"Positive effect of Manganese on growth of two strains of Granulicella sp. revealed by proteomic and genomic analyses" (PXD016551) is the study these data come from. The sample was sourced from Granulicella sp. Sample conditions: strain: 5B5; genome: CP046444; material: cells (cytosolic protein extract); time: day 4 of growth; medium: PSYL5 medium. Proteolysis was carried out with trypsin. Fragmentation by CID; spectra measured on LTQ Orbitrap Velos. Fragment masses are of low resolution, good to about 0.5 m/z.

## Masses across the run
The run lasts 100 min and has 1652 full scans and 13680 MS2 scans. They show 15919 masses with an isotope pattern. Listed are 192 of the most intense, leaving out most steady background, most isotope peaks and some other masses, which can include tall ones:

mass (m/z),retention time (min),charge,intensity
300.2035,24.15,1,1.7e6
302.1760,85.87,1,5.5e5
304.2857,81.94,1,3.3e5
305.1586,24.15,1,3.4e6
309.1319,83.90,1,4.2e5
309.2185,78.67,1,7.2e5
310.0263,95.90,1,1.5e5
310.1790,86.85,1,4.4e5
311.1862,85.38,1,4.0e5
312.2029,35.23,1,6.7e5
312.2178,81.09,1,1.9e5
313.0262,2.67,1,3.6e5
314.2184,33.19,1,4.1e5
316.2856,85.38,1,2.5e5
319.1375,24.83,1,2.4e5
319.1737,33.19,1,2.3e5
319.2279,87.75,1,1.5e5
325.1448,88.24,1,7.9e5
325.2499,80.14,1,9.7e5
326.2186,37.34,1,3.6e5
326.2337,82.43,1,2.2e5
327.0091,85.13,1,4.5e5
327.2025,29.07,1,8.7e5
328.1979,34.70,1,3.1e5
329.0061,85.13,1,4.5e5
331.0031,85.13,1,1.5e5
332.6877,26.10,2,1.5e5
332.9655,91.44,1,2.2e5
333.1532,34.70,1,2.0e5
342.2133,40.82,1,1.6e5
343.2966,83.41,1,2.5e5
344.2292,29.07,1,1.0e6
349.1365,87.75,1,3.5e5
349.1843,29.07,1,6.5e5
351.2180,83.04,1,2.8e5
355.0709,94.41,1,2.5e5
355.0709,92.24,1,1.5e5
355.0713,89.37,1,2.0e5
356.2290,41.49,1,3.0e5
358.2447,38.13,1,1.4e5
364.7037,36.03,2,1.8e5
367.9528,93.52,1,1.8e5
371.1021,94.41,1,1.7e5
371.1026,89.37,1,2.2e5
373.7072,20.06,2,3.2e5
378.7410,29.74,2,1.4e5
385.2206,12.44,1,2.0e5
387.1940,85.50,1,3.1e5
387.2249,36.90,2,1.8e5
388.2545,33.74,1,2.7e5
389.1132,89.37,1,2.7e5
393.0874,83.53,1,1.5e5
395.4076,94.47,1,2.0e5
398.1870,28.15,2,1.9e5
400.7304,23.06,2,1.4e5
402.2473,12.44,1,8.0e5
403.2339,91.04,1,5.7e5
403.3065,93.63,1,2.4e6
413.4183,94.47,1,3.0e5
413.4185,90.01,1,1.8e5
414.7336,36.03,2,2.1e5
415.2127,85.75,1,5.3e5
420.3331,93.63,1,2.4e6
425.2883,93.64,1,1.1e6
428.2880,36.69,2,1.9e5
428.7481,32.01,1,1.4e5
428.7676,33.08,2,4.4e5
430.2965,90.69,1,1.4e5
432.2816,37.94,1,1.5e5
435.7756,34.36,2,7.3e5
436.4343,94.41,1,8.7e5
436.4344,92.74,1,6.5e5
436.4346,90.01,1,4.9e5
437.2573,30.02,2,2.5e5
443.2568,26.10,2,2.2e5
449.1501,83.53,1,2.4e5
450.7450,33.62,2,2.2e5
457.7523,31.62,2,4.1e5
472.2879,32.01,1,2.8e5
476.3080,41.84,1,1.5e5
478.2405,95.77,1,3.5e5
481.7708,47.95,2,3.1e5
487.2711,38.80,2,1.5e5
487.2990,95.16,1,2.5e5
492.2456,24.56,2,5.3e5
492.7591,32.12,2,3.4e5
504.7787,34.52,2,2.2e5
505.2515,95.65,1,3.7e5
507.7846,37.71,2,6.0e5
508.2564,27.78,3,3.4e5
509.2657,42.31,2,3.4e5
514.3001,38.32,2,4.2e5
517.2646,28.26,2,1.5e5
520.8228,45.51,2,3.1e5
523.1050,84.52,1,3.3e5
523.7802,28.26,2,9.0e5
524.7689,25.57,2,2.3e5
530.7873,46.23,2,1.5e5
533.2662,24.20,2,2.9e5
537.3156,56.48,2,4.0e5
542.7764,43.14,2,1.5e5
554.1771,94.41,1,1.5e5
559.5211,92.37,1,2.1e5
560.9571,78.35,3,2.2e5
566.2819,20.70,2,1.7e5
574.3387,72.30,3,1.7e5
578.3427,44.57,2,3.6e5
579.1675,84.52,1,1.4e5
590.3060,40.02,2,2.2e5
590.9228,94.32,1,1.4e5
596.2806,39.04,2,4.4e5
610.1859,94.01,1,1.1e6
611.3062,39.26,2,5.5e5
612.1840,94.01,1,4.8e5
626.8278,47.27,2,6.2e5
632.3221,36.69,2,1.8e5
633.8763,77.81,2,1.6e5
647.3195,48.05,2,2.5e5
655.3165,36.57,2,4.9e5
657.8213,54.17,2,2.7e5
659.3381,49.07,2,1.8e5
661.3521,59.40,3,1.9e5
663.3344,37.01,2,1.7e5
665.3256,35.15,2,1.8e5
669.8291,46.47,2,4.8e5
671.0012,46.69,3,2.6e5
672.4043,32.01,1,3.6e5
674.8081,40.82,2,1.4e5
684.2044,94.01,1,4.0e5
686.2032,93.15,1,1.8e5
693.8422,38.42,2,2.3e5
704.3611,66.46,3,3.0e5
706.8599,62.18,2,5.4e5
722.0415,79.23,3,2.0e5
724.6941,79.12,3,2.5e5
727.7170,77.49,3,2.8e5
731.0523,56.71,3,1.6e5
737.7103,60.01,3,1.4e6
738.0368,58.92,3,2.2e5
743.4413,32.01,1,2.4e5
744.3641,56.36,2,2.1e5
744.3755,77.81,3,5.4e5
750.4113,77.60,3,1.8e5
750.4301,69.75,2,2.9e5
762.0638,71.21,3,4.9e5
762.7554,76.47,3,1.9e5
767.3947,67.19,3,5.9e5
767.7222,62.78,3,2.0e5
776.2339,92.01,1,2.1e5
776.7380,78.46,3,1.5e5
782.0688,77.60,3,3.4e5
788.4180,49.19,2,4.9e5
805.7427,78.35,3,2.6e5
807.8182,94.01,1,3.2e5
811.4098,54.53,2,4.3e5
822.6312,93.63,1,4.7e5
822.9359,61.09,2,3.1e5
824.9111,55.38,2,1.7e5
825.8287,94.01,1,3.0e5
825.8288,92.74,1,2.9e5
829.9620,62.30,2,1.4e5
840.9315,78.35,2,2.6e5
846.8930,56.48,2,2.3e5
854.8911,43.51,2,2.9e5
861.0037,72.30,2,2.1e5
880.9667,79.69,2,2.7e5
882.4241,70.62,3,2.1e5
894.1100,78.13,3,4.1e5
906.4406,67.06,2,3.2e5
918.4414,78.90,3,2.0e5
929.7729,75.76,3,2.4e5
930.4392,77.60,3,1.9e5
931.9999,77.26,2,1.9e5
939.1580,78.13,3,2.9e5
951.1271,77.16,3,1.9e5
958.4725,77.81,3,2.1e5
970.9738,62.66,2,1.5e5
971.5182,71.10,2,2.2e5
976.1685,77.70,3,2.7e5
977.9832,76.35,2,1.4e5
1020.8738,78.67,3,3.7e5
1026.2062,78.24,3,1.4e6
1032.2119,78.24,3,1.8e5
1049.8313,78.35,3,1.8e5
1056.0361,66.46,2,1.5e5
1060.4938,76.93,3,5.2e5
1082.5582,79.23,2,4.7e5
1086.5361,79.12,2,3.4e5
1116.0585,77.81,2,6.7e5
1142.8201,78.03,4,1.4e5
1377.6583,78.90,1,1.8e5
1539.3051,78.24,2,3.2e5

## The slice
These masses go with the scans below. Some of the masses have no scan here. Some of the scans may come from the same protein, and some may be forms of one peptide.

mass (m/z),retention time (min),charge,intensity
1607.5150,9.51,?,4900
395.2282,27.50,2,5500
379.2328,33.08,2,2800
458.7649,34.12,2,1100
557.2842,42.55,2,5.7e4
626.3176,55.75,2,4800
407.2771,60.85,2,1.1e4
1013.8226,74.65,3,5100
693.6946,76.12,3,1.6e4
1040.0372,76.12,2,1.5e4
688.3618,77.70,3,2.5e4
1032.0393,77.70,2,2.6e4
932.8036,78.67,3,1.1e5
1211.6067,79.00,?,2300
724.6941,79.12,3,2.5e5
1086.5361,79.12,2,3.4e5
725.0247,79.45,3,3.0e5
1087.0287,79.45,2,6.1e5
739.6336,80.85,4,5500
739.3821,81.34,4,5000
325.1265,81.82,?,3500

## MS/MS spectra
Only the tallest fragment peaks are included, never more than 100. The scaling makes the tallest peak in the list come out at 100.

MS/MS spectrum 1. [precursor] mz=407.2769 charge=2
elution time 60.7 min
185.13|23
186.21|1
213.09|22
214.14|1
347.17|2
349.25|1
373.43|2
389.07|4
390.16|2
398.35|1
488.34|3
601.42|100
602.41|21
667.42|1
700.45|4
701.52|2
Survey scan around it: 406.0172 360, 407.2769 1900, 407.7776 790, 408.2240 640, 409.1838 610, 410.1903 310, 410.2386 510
Explained peaks: y4 at 488.34 | y5 at 601.42 | y6 at 700.45 | b2 at 213.09 | b6 at 667.42 | a2 at 185.13 | y5 13C at 602.41 | y6 13C at 701.52
Hits: {"LVLDLIK": "probable", "LVLLVEK": "outside chance"}
Another sequence also explains some of the peaks.

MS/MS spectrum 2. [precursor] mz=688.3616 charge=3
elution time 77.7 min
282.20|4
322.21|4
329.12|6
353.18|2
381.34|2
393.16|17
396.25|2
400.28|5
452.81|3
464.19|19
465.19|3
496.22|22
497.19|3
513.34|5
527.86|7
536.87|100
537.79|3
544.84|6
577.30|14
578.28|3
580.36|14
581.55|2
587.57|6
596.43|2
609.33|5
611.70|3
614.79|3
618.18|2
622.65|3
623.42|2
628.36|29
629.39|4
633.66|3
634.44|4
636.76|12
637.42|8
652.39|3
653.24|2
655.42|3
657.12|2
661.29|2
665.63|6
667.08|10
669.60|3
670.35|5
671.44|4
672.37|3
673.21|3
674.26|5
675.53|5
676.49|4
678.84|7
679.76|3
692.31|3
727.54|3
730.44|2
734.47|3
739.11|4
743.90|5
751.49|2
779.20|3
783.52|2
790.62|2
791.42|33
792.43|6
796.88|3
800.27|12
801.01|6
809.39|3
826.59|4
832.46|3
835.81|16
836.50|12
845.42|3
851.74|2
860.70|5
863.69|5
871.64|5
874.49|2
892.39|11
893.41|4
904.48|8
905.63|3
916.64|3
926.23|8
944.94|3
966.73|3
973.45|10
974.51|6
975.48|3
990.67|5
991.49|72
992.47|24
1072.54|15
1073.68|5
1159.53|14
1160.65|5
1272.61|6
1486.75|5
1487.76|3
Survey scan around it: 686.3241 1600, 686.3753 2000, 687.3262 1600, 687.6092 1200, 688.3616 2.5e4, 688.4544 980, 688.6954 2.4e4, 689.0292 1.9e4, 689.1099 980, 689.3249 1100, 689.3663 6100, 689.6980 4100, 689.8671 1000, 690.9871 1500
Explained peaks: y2 at 322.21 | y3 at 393.16 | y4 at 464.19 | y5 at 577.30 | y6 at 692.31 | y7 at 791.42 | y8 at 904.48 | y10 at 1072.54 | y10^2+ at 536.87 | y12^2+ at 614.79 | y17^2+ at 926.23 | b6 at 734.47 | b8 at 892.39 | b9 at 991.49 | b9^2+ at 496.22 | b11 at 1159.53 | b11^2+ at 580.36 | b12 at 1272.61 | b12^2+ at 636.76 | b14 at 1486.75 | b14^2+ at 743.90 | b15^2+ at 800.27 | b16^2+ at 835.81 | b18^2+ at 944.94 | y6-18 at 674.26 | b9-18 or y18-18^2+ at 973.45 | y4 13C at 465.19 | y5 13C at 578.28 | y7 13C at 792.43 | b8 13C at 893.41 | y8 13C at 905.63 | b9 13C at 992.47 | y10 13C at 1073.68 | b11 13C at 1160.65 | b14 13C at 1487.76
Hits: {"VLMQDFTGVPAIVDLAAM[Oxidation]R": "secure"}

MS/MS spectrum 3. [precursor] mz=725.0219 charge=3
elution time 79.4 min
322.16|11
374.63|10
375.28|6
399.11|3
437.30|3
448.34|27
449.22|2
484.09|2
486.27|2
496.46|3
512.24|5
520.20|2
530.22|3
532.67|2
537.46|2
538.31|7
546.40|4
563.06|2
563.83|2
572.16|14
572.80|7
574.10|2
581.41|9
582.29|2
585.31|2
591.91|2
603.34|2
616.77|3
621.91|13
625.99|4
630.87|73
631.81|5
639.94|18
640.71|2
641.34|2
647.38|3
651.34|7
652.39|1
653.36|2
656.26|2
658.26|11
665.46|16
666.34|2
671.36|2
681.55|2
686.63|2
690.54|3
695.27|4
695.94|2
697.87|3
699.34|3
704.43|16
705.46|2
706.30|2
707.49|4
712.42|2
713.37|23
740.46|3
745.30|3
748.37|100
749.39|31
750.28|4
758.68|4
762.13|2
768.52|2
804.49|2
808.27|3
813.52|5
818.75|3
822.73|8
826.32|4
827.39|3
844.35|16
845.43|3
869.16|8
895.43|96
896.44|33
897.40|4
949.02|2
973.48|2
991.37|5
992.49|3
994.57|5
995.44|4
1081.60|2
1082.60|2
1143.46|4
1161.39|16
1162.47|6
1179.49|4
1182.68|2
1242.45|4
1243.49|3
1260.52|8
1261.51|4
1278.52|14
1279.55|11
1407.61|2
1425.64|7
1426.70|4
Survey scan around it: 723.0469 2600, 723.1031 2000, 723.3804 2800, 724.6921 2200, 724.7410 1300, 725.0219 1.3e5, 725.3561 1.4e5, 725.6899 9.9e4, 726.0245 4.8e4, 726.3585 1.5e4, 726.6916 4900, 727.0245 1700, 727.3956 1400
Explained peaks: y2 at 322.16 | y3 at 437.30 | y4 at 538.31 | y5 at 651.34 | y6 at 748.37 | y6^2+ at 374.63 | y7 at 895.43 | y7^2+ at 448.34 | y8 at 994.57 | y9 at 1081.60 | y10 at 1182.68 | y10^2+ at 591.91 | y11^2+ at 665.46 | b5 at 530.22 | b6 at 658.26 | b7 at 745.30 | b8 at 844.35 | b9 at 991.37 | b11 at 1179.49 | b12 at 1278.52 | b12^2+ at 639.94 | b13 at 1425.64 | b13^2+ at 713.37 | b16^2+ at 869.16 | b4-18 at 399.11 | b5-18 at 512.24 | b8-18 at 826.32 | b11-18 at 1161.39 | b11-18^2+ at 581.41 | b12-18 at 1260.52 | b12-18^2+ at 630.87 | b13-18^2+ at 704.43 | y5 13C at 652.39 | y6 13C at 749.39 | b8 13C at 845.43 | y7 13C at 896.44 | b9 13C at 992.49 | y8 13C at 995.44 | y9 13C at 1082.60 | b12 13C at 1279.55 | b13 13C at 1426.70
Hits: {"EDN[Deamidated]GLQSVFTSVFPITDFR": "probable"}

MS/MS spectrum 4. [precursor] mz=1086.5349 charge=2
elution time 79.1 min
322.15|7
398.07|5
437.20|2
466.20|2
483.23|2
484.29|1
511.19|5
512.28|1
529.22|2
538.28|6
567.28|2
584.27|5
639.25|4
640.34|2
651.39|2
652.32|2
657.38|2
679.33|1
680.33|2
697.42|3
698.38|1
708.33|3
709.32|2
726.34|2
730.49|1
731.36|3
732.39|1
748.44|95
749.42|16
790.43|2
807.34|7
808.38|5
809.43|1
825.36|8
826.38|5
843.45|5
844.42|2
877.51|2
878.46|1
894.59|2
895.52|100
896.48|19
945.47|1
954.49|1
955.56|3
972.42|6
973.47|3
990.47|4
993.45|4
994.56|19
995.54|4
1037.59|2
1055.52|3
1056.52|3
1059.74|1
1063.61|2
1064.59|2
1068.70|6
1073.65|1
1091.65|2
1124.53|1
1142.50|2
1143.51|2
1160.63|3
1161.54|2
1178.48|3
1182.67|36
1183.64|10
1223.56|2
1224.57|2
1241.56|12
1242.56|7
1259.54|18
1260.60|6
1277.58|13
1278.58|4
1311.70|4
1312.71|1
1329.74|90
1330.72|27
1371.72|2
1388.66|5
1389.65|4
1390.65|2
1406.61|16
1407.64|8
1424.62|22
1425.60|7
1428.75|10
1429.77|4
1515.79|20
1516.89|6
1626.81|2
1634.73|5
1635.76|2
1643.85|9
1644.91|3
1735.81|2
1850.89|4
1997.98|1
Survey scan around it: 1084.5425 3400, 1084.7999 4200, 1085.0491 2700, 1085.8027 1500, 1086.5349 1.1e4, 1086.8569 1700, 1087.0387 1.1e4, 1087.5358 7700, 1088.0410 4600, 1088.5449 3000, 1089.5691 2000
Against scan 3, the neutral mass is about 0.99 Da lighter. Shared peaks include that scan's y2, y3, y4, y5, y6, y7, y8 and y10.
Explained peaks: y2 at 322.15 | y3 at 437.20 | y4 at 538.28 | y5 at 651.39 | y6 at 748.44 | y7 at 895.52 | y8 at 994.56 | y10 at 1182.67 | y11 at 1329.74 | y12 at 1428.75 | y13 at 1515.79 | y14 at 1643.85 | b5 at 529.22 | b8 at 843.45 | b9 at 990.47 | b11 at 1178.48 | b12 at 1277.58 | b13 at 1424.62 | b15 at 1634.73 | b16 at 1735.81 | b17 at 1850.89 | b18 at 1997.98 | y6-17 at 731.36 | y7-18 at 877.51 | y11-18 at 1311.70 | y14-17 at 1626.81 | b4-18 at 398.07 | b5-18 at 511.19 | b6-18 at 639.25 | b7-18 at 726.34 | b8-18 at 825.36 | b9-18 at 972.42 | b11-18 at 1160.63 | b12-18 at 1259.54 | b13-18 at 1406.61 | y6-17 13C at 732.39 | y6 13C at 749.42 | b8 13C at 844.42 | y7 13C at 896.48 | y8 13C at 995.54 | y10 13C at 1183.64 | b12 13C at 1278.58 | y11 13C at 1330.72 | b13 13C at 1425.60 | y12 13C at 1429.77 | y13 13C at 1516.89 | b15 13C at 1635.76 | y14 13C at 1644.91
Hits: {"EDNGLQSVFTSVFPITDFR": "secure"}

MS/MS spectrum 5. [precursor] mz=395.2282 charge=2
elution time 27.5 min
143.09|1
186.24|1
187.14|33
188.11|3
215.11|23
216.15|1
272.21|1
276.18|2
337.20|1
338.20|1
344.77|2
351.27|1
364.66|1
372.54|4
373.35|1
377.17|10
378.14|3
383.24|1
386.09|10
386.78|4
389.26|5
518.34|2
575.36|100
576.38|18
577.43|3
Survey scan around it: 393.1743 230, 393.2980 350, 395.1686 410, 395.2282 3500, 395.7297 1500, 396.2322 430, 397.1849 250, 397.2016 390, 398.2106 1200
Explained peaks: y2 at 276.18 | y3 at 389.26 | y5 at 575.36 | b2 at 215.11 | a2 at 187.14 | parent-18^2+ at 386.09 | y5 13C at 576.38
Hits: {"TLGELTR": "secure"}

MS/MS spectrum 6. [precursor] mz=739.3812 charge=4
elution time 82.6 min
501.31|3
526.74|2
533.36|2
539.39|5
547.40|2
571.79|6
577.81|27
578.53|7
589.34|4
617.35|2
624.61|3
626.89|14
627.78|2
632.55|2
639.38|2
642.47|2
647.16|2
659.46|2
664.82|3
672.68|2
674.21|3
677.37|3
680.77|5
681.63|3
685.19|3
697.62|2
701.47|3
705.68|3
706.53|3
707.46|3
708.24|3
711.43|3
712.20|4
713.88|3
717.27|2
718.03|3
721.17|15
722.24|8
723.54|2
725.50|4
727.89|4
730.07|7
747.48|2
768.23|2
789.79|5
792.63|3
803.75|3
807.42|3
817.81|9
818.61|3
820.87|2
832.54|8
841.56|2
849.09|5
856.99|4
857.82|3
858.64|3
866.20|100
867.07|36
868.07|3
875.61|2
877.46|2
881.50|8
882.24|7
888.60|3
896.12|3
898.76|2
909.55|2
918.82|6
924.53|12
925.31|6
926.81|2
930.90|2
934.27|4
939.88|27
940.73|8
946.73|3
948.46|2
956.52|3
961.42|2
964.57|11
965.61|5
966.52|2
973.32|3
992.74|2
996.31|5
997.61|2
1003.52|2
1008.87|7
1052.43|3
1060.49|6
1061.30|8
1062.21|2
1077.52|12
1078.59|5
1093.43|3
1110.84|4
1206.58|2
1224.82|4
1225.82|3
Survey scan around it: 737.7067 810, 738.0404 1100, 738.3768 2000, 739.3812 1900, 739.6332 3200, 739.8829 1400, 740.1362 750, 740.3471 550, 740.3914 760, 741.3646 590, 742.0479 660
Explained peaks: y16^2+ at 866.20 | y16^3+ at 577.81 | y17^3+ at 626.89 | y24^3+ at 881.50 | y25^3+ at 924.53 | b6 at 589.34 | b9 at 964.57 | y15^2+ or b16-18^2+ at 817.81 | y17^2+ or b18^2+ at 939.88 | y9 or b10 at 1077.52 | b9 13C at 965.61
Hits: {"IAEFGAFVEIFPGTDGLLHVSEIAEHR": "secure"}

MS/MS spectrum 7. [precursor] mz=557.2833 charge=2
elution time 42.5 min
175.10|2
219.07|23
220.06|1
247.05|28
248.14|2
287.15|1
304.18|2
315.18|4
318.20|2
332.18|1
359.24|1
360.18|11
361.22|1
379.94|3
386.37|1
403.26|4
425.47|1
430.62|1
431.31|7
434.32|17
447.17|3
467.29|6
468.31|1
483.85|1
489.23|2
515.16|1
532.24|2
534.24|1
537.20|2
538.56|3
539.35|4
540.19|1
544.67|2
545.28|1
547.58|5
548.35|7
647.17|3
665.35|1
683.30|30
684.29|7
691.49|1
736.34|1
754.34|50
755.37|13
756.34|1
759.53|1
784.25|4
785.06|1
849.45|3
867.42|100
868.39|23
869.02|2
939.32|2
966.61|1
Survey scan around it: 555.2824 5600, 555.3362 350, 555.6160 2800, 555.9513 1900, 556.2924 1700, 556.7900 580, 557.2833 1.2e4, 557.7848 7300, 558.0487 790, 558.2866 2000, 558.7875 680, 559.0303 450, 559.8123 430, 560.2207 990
Explained peaks: y3 at 467.29 | y5 at 683.30 | y6 at 754.34 | y7 at 867.42 | y7^2+ at 434.32 | b2 at 247.05 | b3 at 360.18 | b4 at 431.31 | y7-18 at 849.45 | a2 at 219.07 | a4 at 403.26 | a5 at 532.24 | parent-18^2+ at 548.35 | b3 13C at 361.22 | y3 13C at 468.31 | y5 13C at 684.29 | y6 13C at 755.37 | y7 13C at 868.39
Hits: {"FVIAESYER": "secure"}

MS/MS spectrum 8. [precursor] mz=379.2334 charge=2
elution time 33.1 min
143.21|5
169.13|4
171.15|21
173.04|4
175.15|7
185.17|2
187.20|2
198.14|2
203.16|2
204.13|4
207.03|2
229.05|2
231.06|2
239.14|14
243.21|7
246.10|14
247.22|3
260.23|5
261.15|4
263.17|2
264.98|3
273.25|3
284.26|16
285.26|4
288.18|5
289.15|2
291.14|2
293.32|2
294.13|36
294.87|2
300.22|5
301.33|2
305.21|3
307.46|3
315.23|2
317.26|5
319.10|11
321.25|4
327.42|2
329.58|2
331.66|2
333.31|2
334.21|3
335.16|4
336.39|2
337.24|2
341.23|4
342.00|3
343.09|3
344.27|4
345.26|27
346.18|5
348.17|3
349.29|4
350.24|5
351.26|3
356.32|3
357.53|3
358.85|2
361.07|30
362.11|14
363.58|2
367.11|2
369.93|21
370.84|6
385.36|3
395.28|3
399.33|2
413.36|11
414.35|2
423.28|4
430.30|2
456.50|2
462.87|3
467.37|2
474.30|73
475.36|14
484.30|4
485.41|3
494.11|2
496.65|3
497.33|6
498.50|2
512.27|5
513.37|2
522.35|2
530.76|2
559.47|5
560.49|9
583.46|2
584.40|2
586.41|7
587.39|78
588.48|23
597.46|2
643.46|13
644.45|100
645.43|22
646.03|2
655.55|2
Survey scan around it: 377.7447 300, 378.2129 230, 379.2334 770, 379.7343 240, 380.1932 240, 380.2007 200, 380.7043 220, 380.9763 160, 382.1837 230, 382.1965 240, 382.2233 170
Explained peaks: y1 at 175.15 | y2 at 246.10 | y3 at 345.26 | y4 at 474.30 | y5 at 587.39 | y5^2+ at 294.13 | y6 at 644.45 | b2 at 171.15 | b3 at 284.26 | b4 at 413.36 | b5 at 512.27 | b6 at 583.46 | b4-18 at 395.28 | a2 at 143.21 | b4 13C at 414.35 | y4 13C at 475.36 | b5 13C at 513.37 | y5 13C at 588.48 | y6 13C at 645.43
Hits: {"IGLEVAR": "secure"}

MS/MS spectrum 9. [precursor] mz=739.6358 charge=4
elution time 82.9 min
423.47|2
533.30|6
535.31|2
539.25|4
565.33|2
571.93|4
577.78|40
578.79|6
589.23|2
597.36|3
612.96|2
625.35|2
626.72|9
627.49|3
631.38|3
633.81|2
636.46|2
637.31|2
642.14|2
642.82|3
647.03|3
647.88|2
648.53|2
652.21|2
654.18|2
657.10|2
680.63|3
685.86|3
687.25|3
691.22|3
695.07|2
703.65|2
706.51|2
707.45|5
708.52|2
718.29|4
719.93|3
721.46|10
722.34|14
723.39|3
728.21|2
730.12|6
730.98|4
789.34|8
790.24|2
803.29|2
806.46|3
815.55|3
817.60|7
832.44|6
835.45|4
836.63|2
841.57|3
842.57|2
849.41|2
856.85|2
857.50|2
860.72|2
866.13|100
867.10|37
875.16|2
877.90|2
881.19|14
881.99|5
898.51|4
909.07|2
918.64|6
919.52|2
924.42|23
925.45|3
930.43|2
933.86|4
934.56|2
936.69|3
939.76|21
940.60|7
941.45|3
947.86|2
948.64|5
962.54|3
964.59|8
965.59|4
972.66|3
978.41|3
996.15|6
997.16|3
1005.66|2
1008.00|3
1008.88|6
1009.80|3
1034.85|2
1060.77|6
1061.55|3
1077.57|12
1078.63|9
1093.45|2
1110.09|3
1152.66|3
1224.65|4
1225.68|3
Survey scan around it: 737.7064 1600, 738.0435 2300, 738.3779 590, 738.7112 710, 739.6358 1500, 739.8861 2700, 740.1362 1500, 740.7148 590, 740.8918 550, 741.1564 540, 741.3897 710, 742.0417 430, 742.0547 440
Explained peaks: y5 at 625.35 | y7 at 841.57 | y16^2+ at 866.13 | y16^3+ at 577.78 | y17^3+ at 626.72 | y24^3+ at 881.19 | y25^3+ at 924.42 | b8 at 835.45 | b9 at 964.59 | b11 at 1224.65 | y14^2+ or b15-18^2+ at 789.34 | y17^2+ or b18^2+ at 939.76 | y9 or b10 at 1077.57 | b8 13C at 836.63 | b9 13C at 965.59 | b11 13C at 1225.68
Hits: {"IAEFGAFVEIFPGTDGLLHVSEIAEHR as its M+1 isotope": "secure"}

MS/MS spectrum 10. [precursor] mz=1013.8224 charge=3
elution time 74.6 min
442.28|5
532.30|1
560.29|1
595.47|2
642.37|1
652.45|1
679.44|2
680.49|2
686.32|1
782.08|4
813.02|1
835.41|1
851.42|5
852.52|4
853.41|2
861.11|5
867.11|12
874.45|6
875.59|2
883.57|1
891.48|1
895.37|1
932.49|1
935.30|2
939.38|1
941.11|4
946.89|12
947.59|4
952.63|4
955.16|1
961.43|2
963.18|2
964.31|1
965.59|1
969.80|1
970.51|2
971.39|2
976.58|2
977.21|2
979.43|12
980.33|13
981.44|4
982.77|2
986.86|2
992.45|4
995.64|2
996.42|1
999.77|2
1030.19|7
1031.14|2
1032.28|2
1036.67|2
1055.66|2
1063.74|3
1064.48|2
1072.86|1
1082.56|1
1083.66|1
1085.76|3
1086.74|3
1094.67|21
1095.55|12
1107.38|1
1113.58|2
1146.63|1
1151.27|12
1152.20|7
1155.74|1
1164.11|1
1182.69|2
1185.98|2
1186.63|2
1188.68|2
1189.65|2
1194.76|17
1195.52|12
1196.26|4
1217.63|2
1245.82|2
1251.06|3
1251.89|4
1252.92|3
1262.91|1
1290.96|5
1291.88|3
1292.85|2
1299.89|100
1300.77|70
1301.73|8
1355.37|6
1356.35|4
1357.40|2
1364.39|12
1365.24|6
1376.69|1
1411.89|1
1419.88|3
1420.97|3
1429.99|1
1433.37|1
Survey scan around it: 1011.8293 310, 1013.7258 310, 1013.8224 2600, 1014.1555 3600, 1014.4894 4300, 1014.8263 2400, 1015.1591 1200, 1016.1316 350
Explained peaks: y5 at 679.44 | y7 at 851.42 | y15^2+ at 874.45 | y17^2+ at 979.43 | y19^2+ at 1094.67 | y20^2+ at 1151.27 | y21^2+ at 1194.76 | y22^2+ at 1251.06 | y23^2+ at 1299.89 | y23^3+ at 867.11 | y24^2+ at 1364.39 | b4 at 442.28
Hits: {"IAQEPISLETPIGEEEDSHLGDFIEDR": "secure"}

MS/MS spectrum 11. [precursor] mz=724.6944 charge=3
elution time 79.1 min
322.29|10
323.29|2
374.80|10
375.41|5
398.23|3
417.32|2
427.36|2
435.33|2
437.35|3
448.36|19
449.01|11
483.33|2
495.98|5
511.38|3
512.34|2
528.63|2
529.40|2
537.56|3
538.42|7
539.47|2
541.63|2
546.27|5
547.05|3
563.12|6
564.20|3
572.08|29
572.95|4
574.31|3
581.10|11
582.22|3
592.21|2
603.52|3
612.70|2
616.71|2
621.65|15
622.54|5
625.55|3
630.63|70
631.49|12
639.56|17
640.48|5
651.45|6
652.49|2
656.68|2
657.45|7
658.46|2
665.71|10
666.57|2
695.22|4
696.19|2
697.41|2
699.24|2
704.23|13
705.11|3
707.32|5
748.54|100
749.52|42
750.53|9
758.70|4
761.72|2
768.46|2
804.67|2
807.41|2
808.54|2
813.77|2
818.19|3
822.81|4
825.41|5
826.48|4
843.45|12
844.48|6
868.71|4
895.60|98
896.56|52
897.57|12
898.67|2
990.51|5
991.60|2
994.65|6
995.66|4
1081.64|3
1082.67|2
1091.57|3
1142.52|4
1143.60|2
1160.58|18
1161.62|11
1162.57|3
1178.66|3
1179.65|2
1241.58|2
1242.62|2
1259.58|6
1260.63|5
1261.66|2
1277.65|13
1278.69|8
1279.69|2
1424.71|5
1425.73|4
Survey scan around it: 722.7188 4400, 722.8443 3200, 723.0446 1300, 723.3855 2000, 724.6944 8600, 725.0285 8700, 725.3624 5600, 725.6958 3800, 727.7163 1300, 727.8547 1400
Same neutral mass as scan 4, in a different charge state and at about the same time. The peaks in common include that scan's b13, y2, y3, y4, y5, y6, y7 and y8.
Explained peaks: y2 at 322.29 | y3 at 437.35 | y4 at 538.42 | y5 at 651.45 | y6 at 748.54 | y6^2+ at 374.80 | y7 at 895.60 | y7^2+ at 448.36 | y8 at 994.65 | y9 at 1081.64 | y11^2+ at 665.71 | y13^2+ at 758.70 | b5 at 529.40 | b6 at 657.45 | b8 at 843.45 | b9^2+ at 495.98 | b10 at 1091.57 | b11 at 1178.66 | b12 at 1277.65 | b12^2+ at 639.56 | b13 at 1424.71 | b4-18 at 398.23 | b5-18 at 511.38 | b11-18 at 1160.58 | b11-18^2+ at 581.10 | b12-18^2+ at 630.63 | b13-18^2+ at 704.23 | y4 13C at 539.47 | y5 13C at 652.49 | b6 13C at 658.46 | y6 13C at 749.52 | b8 13C at 844.48 | y7 13C at 896.56 | y8 13C at 995.66 | y9 13C at 1082.67 | b11-18 13C at 1161.62 | b11 13C at 1179.65 | b12 13C at 1278.69 | b13 13C at 1425.73
Hits: {"EDNGLQSVFTSVFPITDFR": "secure"}

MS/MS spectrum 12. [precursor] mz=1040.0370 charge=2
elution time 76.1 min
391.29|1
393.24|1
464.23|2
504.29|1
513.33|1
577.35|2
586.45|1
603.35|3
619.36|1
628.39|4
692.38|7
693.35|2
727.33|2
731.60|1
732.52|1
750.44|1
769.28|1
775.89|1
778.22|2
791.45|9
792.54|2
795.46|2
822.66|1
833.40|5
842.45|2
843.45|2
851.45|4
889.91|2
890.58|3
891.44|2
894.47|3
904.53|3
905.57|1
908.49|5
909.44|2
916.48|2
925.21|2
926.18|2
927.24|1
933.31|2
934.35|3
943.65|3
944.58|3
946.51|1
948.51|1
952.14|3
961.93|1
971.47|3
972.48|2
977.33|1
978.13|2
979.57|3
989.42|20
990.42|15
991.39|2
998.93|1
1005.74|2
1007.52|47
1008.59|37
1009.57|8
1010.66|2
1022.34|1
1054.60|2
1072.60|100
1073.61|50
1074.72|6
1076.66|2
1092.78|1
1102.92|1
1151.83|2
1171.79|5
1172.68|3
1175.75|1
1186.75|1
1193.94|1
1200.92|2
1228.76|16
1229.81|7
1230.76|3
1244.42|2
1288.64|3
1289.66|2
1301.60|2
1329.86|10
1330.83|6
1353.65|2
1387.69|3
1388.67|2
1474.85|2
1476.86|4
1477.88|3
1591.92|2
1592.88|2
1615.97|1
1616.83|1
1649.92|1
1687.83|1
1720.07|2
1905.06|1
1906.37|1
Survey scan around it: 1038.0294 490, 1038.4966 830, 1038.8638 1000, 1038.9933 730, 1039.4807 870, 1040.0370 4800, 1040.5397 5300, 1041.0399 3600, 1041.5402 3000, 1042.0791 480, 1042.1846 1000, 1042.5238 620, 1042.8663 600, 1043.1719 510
Against scan 2, this peptide measures about 16.00 Da heavier. Shared peaks include scan 2's y6, y7, y8 and y10. Moved by the same mass: scan 2's b8 to 908.49, b9 to 1007.52, b12 to 1288.64.
Explained peaks: y6 at 692.38 | y7 at 791.45 | y8 at 904.53 | y10 at 1072.60 | y11 at 1171.79 | y12 at 1228.76 | y13 at 1329.86 | y14 at 1476.86 | y15 at 1591.92 | b5 at 603.35 | b7 at 851.45 | b8 at 908.49 | b9 at 1007.52 | b12 at 1288.64 | b13 at 1387.69 | b7-18 at 833.40 | b8-18 at 890.58 | b9-18 at 989.42 | a9 at 979.57 | a10 at 1076.66 | y6 13C at 693.35 | y7 13C at 792.54 | y8 13C at 905.57 | b8 13C at 909.44 | b9-18 13C at 990.42 | b9 13C at 1008.59 | y10 13C at 1073.61 | y11 13C at 1172.68 | y12 13C at 1229.81 | b12 13C at 1289.66 | y13 13C at 1330.83 | b13 13C at 1388.67 | y14 13C at 1477.88 | y15 13C at 1592.88
Hits: {"VLM[Oxidation]QDFTGVPAIVDLAAM[Oxidation]R": "secure"}

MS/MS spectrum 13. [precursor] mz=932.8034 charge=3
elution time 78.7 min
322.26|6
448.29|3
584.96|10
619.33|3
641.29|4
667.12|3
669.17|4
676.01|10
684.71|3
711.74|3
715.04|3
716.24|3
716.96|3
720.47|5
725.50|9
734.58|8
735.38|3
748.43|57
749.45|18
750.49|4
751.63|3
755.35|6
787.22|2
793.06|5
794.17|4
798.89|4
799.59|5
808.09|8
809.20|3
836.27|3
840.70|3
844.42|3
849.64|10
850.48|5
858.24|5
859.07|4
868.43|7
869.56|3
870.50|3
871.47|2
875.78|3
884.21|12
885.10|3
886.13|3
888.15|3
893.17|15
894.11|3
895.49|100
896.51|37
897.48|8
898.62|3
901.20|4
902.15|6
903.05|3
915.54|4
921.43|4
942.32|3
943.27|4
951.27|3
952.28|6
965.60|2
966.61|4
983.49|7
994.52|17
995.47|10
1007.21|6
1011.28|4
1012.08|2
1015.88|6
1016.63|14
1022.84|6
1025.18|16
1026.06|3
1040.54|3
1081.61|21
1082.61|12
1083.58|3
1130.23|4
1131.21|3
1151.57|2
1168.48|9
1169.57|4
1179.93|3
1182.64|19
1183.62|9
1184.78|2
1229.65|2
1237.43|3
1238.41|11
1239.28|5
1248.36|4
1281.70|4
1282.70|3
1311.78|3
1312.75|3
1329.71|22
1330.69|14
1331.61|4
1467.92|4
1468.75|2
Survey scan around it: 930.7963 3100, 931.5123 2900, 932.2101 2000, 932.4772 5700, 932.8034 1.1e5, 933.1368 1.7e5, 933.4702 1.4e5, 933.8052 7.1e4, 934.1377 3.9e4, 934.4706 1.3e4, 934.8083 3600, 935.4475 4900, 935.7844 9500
Compared with scan 3, this peptide measures about 623.34 Da heavier. Recurring here: that scan's y2, y6, y7, y8, y9 and y10. Moved by the same mass, divided by the ion's charge: scan 3's b6 to 1281.70 (b11 here), b13^2+ to 1025.18 (b18^2+ here).
Explained peaks: y2 at 322.26 | y6 at 748.43 | y7 at 895.49 | y8 at 994.52 | y9 at 1081.61 | y10 at 1182.64 | y11 at 1329.71 | y12^2+ at 715.04 | b7 at 868.43 | b8 at 983.49 | b9 at 1040.54 | b11 at 1281.70 | b14^2+ at 808.09 | b18^2+ at 1025.18 | b20^2+ at 1130.23 | b22^2+ at 1238.41 | b12-18^2+ at 676.01 | b15-18^2+ at 849.64 | b16-18^2+ at 893.17 | b13-18^2+ or a6 at 725.50 | y6 13C at 749.45 | b7 13C at 869.56 | y7 13C at 896.51 | y8 13C at 995.47 | y9 13C at 1082.61 | y10 13C at 1183.62 | b11 13C at 1282.70 | y11 13C at 1330.69
Hits: {"LPQEREDN[Deamidated]GLQSVFTSVFPITDFR": "secure"}

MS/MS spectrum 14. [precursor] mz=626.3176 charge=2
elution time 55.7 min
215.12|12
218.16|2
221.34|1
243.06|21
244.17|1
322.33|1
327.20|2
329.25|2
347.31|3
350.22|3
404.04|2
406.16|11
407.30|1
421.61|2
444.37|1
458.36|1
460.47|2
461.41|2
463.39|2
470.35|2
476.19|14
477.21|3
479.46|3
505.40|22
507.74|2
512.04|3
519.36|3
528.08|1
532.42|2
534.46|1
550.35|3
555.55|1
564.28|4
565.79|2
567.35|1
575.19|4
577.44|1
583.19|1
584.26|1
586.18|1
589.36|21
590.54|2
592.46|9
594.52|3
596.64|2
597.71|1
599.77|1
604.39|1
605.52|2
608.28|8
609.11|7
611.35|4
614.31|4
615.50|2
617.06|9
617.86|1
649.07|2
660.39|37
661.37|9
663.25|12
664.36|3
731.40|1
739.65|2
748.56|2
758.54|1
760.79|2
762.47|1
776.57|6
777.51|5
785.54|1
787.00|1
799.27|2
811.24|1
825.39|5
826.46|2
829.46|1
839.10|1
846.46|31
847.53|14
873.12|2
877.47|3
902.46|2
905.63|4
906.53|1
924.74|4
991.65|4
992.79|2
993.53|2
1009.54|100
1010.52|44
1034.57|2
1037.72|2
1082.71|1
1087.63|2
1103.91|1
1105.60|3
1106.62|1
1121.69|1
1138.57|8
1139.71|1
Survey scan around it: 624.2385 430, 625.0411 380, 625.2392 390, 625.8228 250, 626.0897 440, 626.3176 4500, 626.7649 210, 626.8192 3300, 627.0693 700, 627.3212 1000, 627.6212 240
Explained peaks: y3 at 347.31 | y4 at 476.19 | y5 at 589.36 | y6 at 660.39 | y7 at 846.46 | y8 at 1009.54 | y8^2+ at 505.40 | y9 at 1138.57 | b2 at 243.06 | b3 at 406.16 | b4 at 592.46 | b5 at 663.25 | b6 at 776.57 | b7 at 905.63 | b9 at 1105.60 | y3-18 at 329.25 | y8-18 at 991.65 | a2 at 215.12 | a4 at 564.28 | a7 at 877.47 | parent-18^2+ at 617.06 | b3 13C at 407.30 | y4 13C at 477.21 | y5 13C at 590.54 | y6 13C at 661.37 | b5 13C at 664.36 | y7 13C at 847.53 | b7 13C at 906.53 | y8-18 13C at 992.79 | y8 13C at 1010.52 | b9 13C at 1106.62 | y9 13C at 1139.71
Hits: {"IEYWALEEAK": "secure"}

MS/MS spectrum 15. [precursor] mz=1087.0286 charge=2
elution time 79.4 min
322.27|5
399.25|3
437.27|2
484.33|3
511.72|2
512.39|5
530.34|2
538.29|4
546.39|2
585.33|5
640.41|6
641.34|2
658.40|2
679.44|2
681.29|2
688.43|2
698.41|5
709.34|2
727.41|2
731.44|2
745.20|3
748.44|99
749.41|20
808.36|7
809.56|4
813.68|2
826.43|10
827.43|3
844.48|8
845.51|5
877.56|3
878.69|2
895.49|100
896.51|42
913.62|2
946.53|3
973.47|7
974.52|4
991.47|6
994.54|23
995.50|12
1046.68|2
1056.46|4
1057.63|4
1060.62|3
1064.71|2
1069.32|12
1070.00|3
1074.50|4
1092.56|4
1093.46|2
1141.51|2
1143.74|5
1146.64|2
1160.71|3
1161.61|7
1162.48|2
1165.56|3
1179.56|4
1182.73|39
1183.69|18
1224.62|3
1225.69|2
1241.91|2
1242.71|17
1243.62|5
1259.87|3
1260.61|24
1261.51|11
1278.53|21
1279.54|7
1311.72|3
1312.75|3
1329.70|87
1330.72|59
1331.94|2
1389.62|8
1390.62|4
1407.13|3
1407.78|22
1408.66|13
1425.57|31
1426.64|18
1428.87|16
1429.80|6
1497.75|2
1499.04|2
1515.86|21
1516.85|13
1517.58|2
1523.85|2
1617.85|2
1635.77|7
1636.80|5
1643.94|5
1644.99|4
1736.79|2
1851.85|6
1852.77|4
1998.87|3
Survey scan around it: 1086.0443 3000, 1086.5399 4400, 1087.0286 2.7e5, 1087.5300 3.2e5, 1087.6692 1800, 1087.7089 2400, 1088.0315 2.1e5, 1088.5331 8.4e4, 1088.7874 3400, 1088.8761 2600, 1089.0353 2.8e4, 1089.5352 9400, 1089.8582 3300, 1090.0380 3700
Same neutral mass as scan 3, in a different charge state and at about the same time. Shared peaks include scan 3's b13, y2, y3, y4, y6, y7, y8 and y10.
Explained peaks: y2 at 322.27 | y3 at 437.27 | y4 at 538.29 | y6 at 748.44 | y7 at 895.49 | y8 at 994.54 | y10 at 1182.73 | y11 at 1329.70 | y12 at 1428.87 | y13 at 1515.86 | y14 at 1643.94 | b6 at 658.40 | b7 at 745.20 | b8 at 844.48 | b9 at 991.47 | b10 at 1092.56 | b11 at 1179.56 | b12 at 1278.53 | b13 at 1425.57 | b15 at 1635.77 | b16 at 1736.79 | b17 at 1851.85 | b18 at 1998.87 | y7-18 at 877.56 | y10-17 at 1165.56 | y11-18 at 1311.72 | y11-17 at 1312.75 | y13-18 at 1497.75 | b4-18 at 399.25 | b5-18 at 512.39 | b6-18 at 640.41 | b7-18 at 727.41 | b8-18 at 826.43 | b9-18 at 973.47 | b10-18 at 1074.50 | b11-18 at 1161.61 | b12-18 at 1260.61 | b13-18 at 1407.78 | b15-18 at 1617.85 | y6 13C at 749.41 | b8 13C at 845.51 | y7-18 13C at 878.69 | y7 13C at 896.51 | y8 13C at 995.50 | b10 13C at 1093.46 | y10 13C at 1183.69 | b12-18 13C at 1261.51 | b12 13C at 1279.54 | y11 13C at 1330.72 | b13 13C at 1426.64 | y12 13C at 1429.80 | y13 13C at 1516.85 | b15 13C at 1636.80 | y14 13C at 1644.99 | b17 13C at 1852.77
Hits: {"EDN[Deamidated]GLQSVFTSVFPITDFR": "probable"}

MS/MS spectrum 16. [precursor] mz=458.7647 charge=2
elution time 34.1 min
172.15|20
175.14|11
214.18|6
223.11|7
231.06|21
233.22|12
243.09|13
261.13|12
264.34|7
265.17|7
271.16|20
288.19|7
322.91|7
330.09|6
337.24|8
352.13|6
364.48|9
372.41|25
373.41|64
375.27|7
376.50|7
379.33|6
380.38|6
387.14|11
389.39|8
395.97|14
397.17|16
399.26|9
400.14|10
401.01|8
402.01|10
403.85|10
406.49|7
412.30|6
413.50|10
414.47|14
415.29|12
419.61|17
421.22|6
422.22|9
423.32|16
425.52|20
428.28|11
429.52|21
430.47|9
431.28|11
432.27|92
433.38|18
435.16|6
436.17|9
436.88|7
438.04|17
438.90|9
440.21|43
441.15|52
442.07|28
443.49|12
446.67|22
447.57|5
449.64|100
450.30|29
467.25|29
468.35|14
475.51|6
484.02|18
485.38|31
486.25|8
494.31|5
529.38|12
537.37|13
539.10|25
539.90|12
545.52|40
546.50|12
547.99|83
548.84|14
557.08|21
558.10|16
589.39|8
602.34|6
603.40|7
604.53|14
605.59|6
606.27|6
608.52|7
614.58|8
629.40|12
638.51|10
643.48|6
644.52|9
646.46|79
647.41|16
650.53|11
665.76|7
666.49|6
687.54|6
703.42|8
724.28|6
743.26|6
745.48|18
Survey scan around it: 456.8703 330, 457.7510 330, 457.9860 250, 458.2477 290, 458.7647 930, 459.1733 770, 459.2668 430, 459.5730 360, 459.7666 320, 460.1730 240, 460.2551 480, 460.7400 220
Explained peaks: y1 at 175.14 | y2 at 288.19 | y3 at 375.27 | y4 at 432.27 | y5 at 545.52 | y6 at 646.46 | y7 at 745.48 | y7^2+ at 373.41 | b2 at 172.15 | b3 at 271.16 | b5 at 485.38 | b7 at 629.40 | parent-18^2+ at 449.64 | y4 13C at 433.38 | b5 13C at 486.25 | y5 13C at 546.50 | y6 13C at 647.41
Hits: {"GNVTLGSLR": "secure"}

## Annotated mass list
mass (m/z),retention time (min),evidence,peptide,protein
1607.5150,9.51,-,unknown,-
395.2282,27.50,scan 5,TLGELTR,thiC
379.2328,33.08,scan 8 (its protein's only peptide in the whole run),IGLEVAR,D-3-phosphoglycerate dehydrogenase (A0A7W8E5R0) (rests on one peptide)
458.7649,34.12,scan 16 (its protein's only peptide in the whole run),GNVTLGSLR,Peptidase (A0A7W8E5T6) (rests on one peptide)
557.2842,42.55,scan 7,FVIAESYER,Aconitate hydratase A (A0A4Q0T8Z7)
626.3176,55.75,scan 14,IEYWALEEAK,Rhamnose utilization protein RhaD (Predicted bifunctional aldolase and dehydrogenase)/NAD(P)-dependent dehydrogenase (Short-subunit alcohol dehydrogenase family) (A0A7W8E6H7)
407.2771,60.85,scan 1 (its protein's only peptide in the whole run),LVLDLIK,rplV (rests on one peptide)
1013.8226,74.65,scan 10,IAQEPISLETPIGEEEDSHLGDFIEDR,sigA
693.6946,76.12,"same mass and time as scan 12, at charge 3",VLM[Oxidation]QDFTGVPAIVDLAAM[Oxidation]R,Aconitate hydratase A (A0A4Q0T8Z7)
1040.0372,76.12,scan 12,VLM[Oxidation]QDFTGVPAIVDLAAM[Oxidation]R,Aconitate hydratase A (A0A4Q0T8Z7)
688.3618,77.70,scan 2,VLMQDFTGVPAIVDLAAM[Oxidation]R,Aconitate hydratase A (A0A4Q0T8Z7)
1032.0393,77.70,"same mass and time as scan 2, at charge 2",VLMQDFTGVPAIVDLAAM[Oxidation]R,Aconitate hydratase A (A0A4Q0T8Z7)
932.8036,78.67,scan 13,LPQEREDN[Deamidated]GLQSVFTSVFPITDFR,rpoB
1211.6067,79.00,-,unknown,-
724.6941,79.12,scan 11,EDNGLQSVFTSVFPITDFR,rpoB
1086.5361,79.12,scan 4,EDNGLQSVFTSVFPITDFR,rpoB
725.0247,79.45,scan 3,EDN[Deamidated]GLQSVFTSVFPITDFR,rpoB
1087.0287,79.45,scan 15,EDN[Deamidated]GLQSVFTSVFPITDFR,rpoB
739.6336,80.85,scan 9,IAEFGAFVEIFPGTDGLLHVSEIAEHR as its M+1 isotope,pnp
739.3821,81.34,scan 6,IAEFGAFVEIFPGTDGLLHVSEIAEHR,pnp
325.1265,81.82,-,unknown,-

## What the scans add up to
- Scans 2, 7 and 12: 2 peptides of Aconitate hydratase A (GRAN_1958, A0A4Q0T8Z7, Granulicella sibirica). These scans cover residues 89-107 and 855-863 of its 965 residues.
- Scans 3, 4, 11, 13 and 15: 2 peptides of DNA-directed RNA polymerase subunit beta (rpoB, A0A4Q0T5U3, Granulicella sibirica). These scans cover residues 43-66 of its 1490 residues.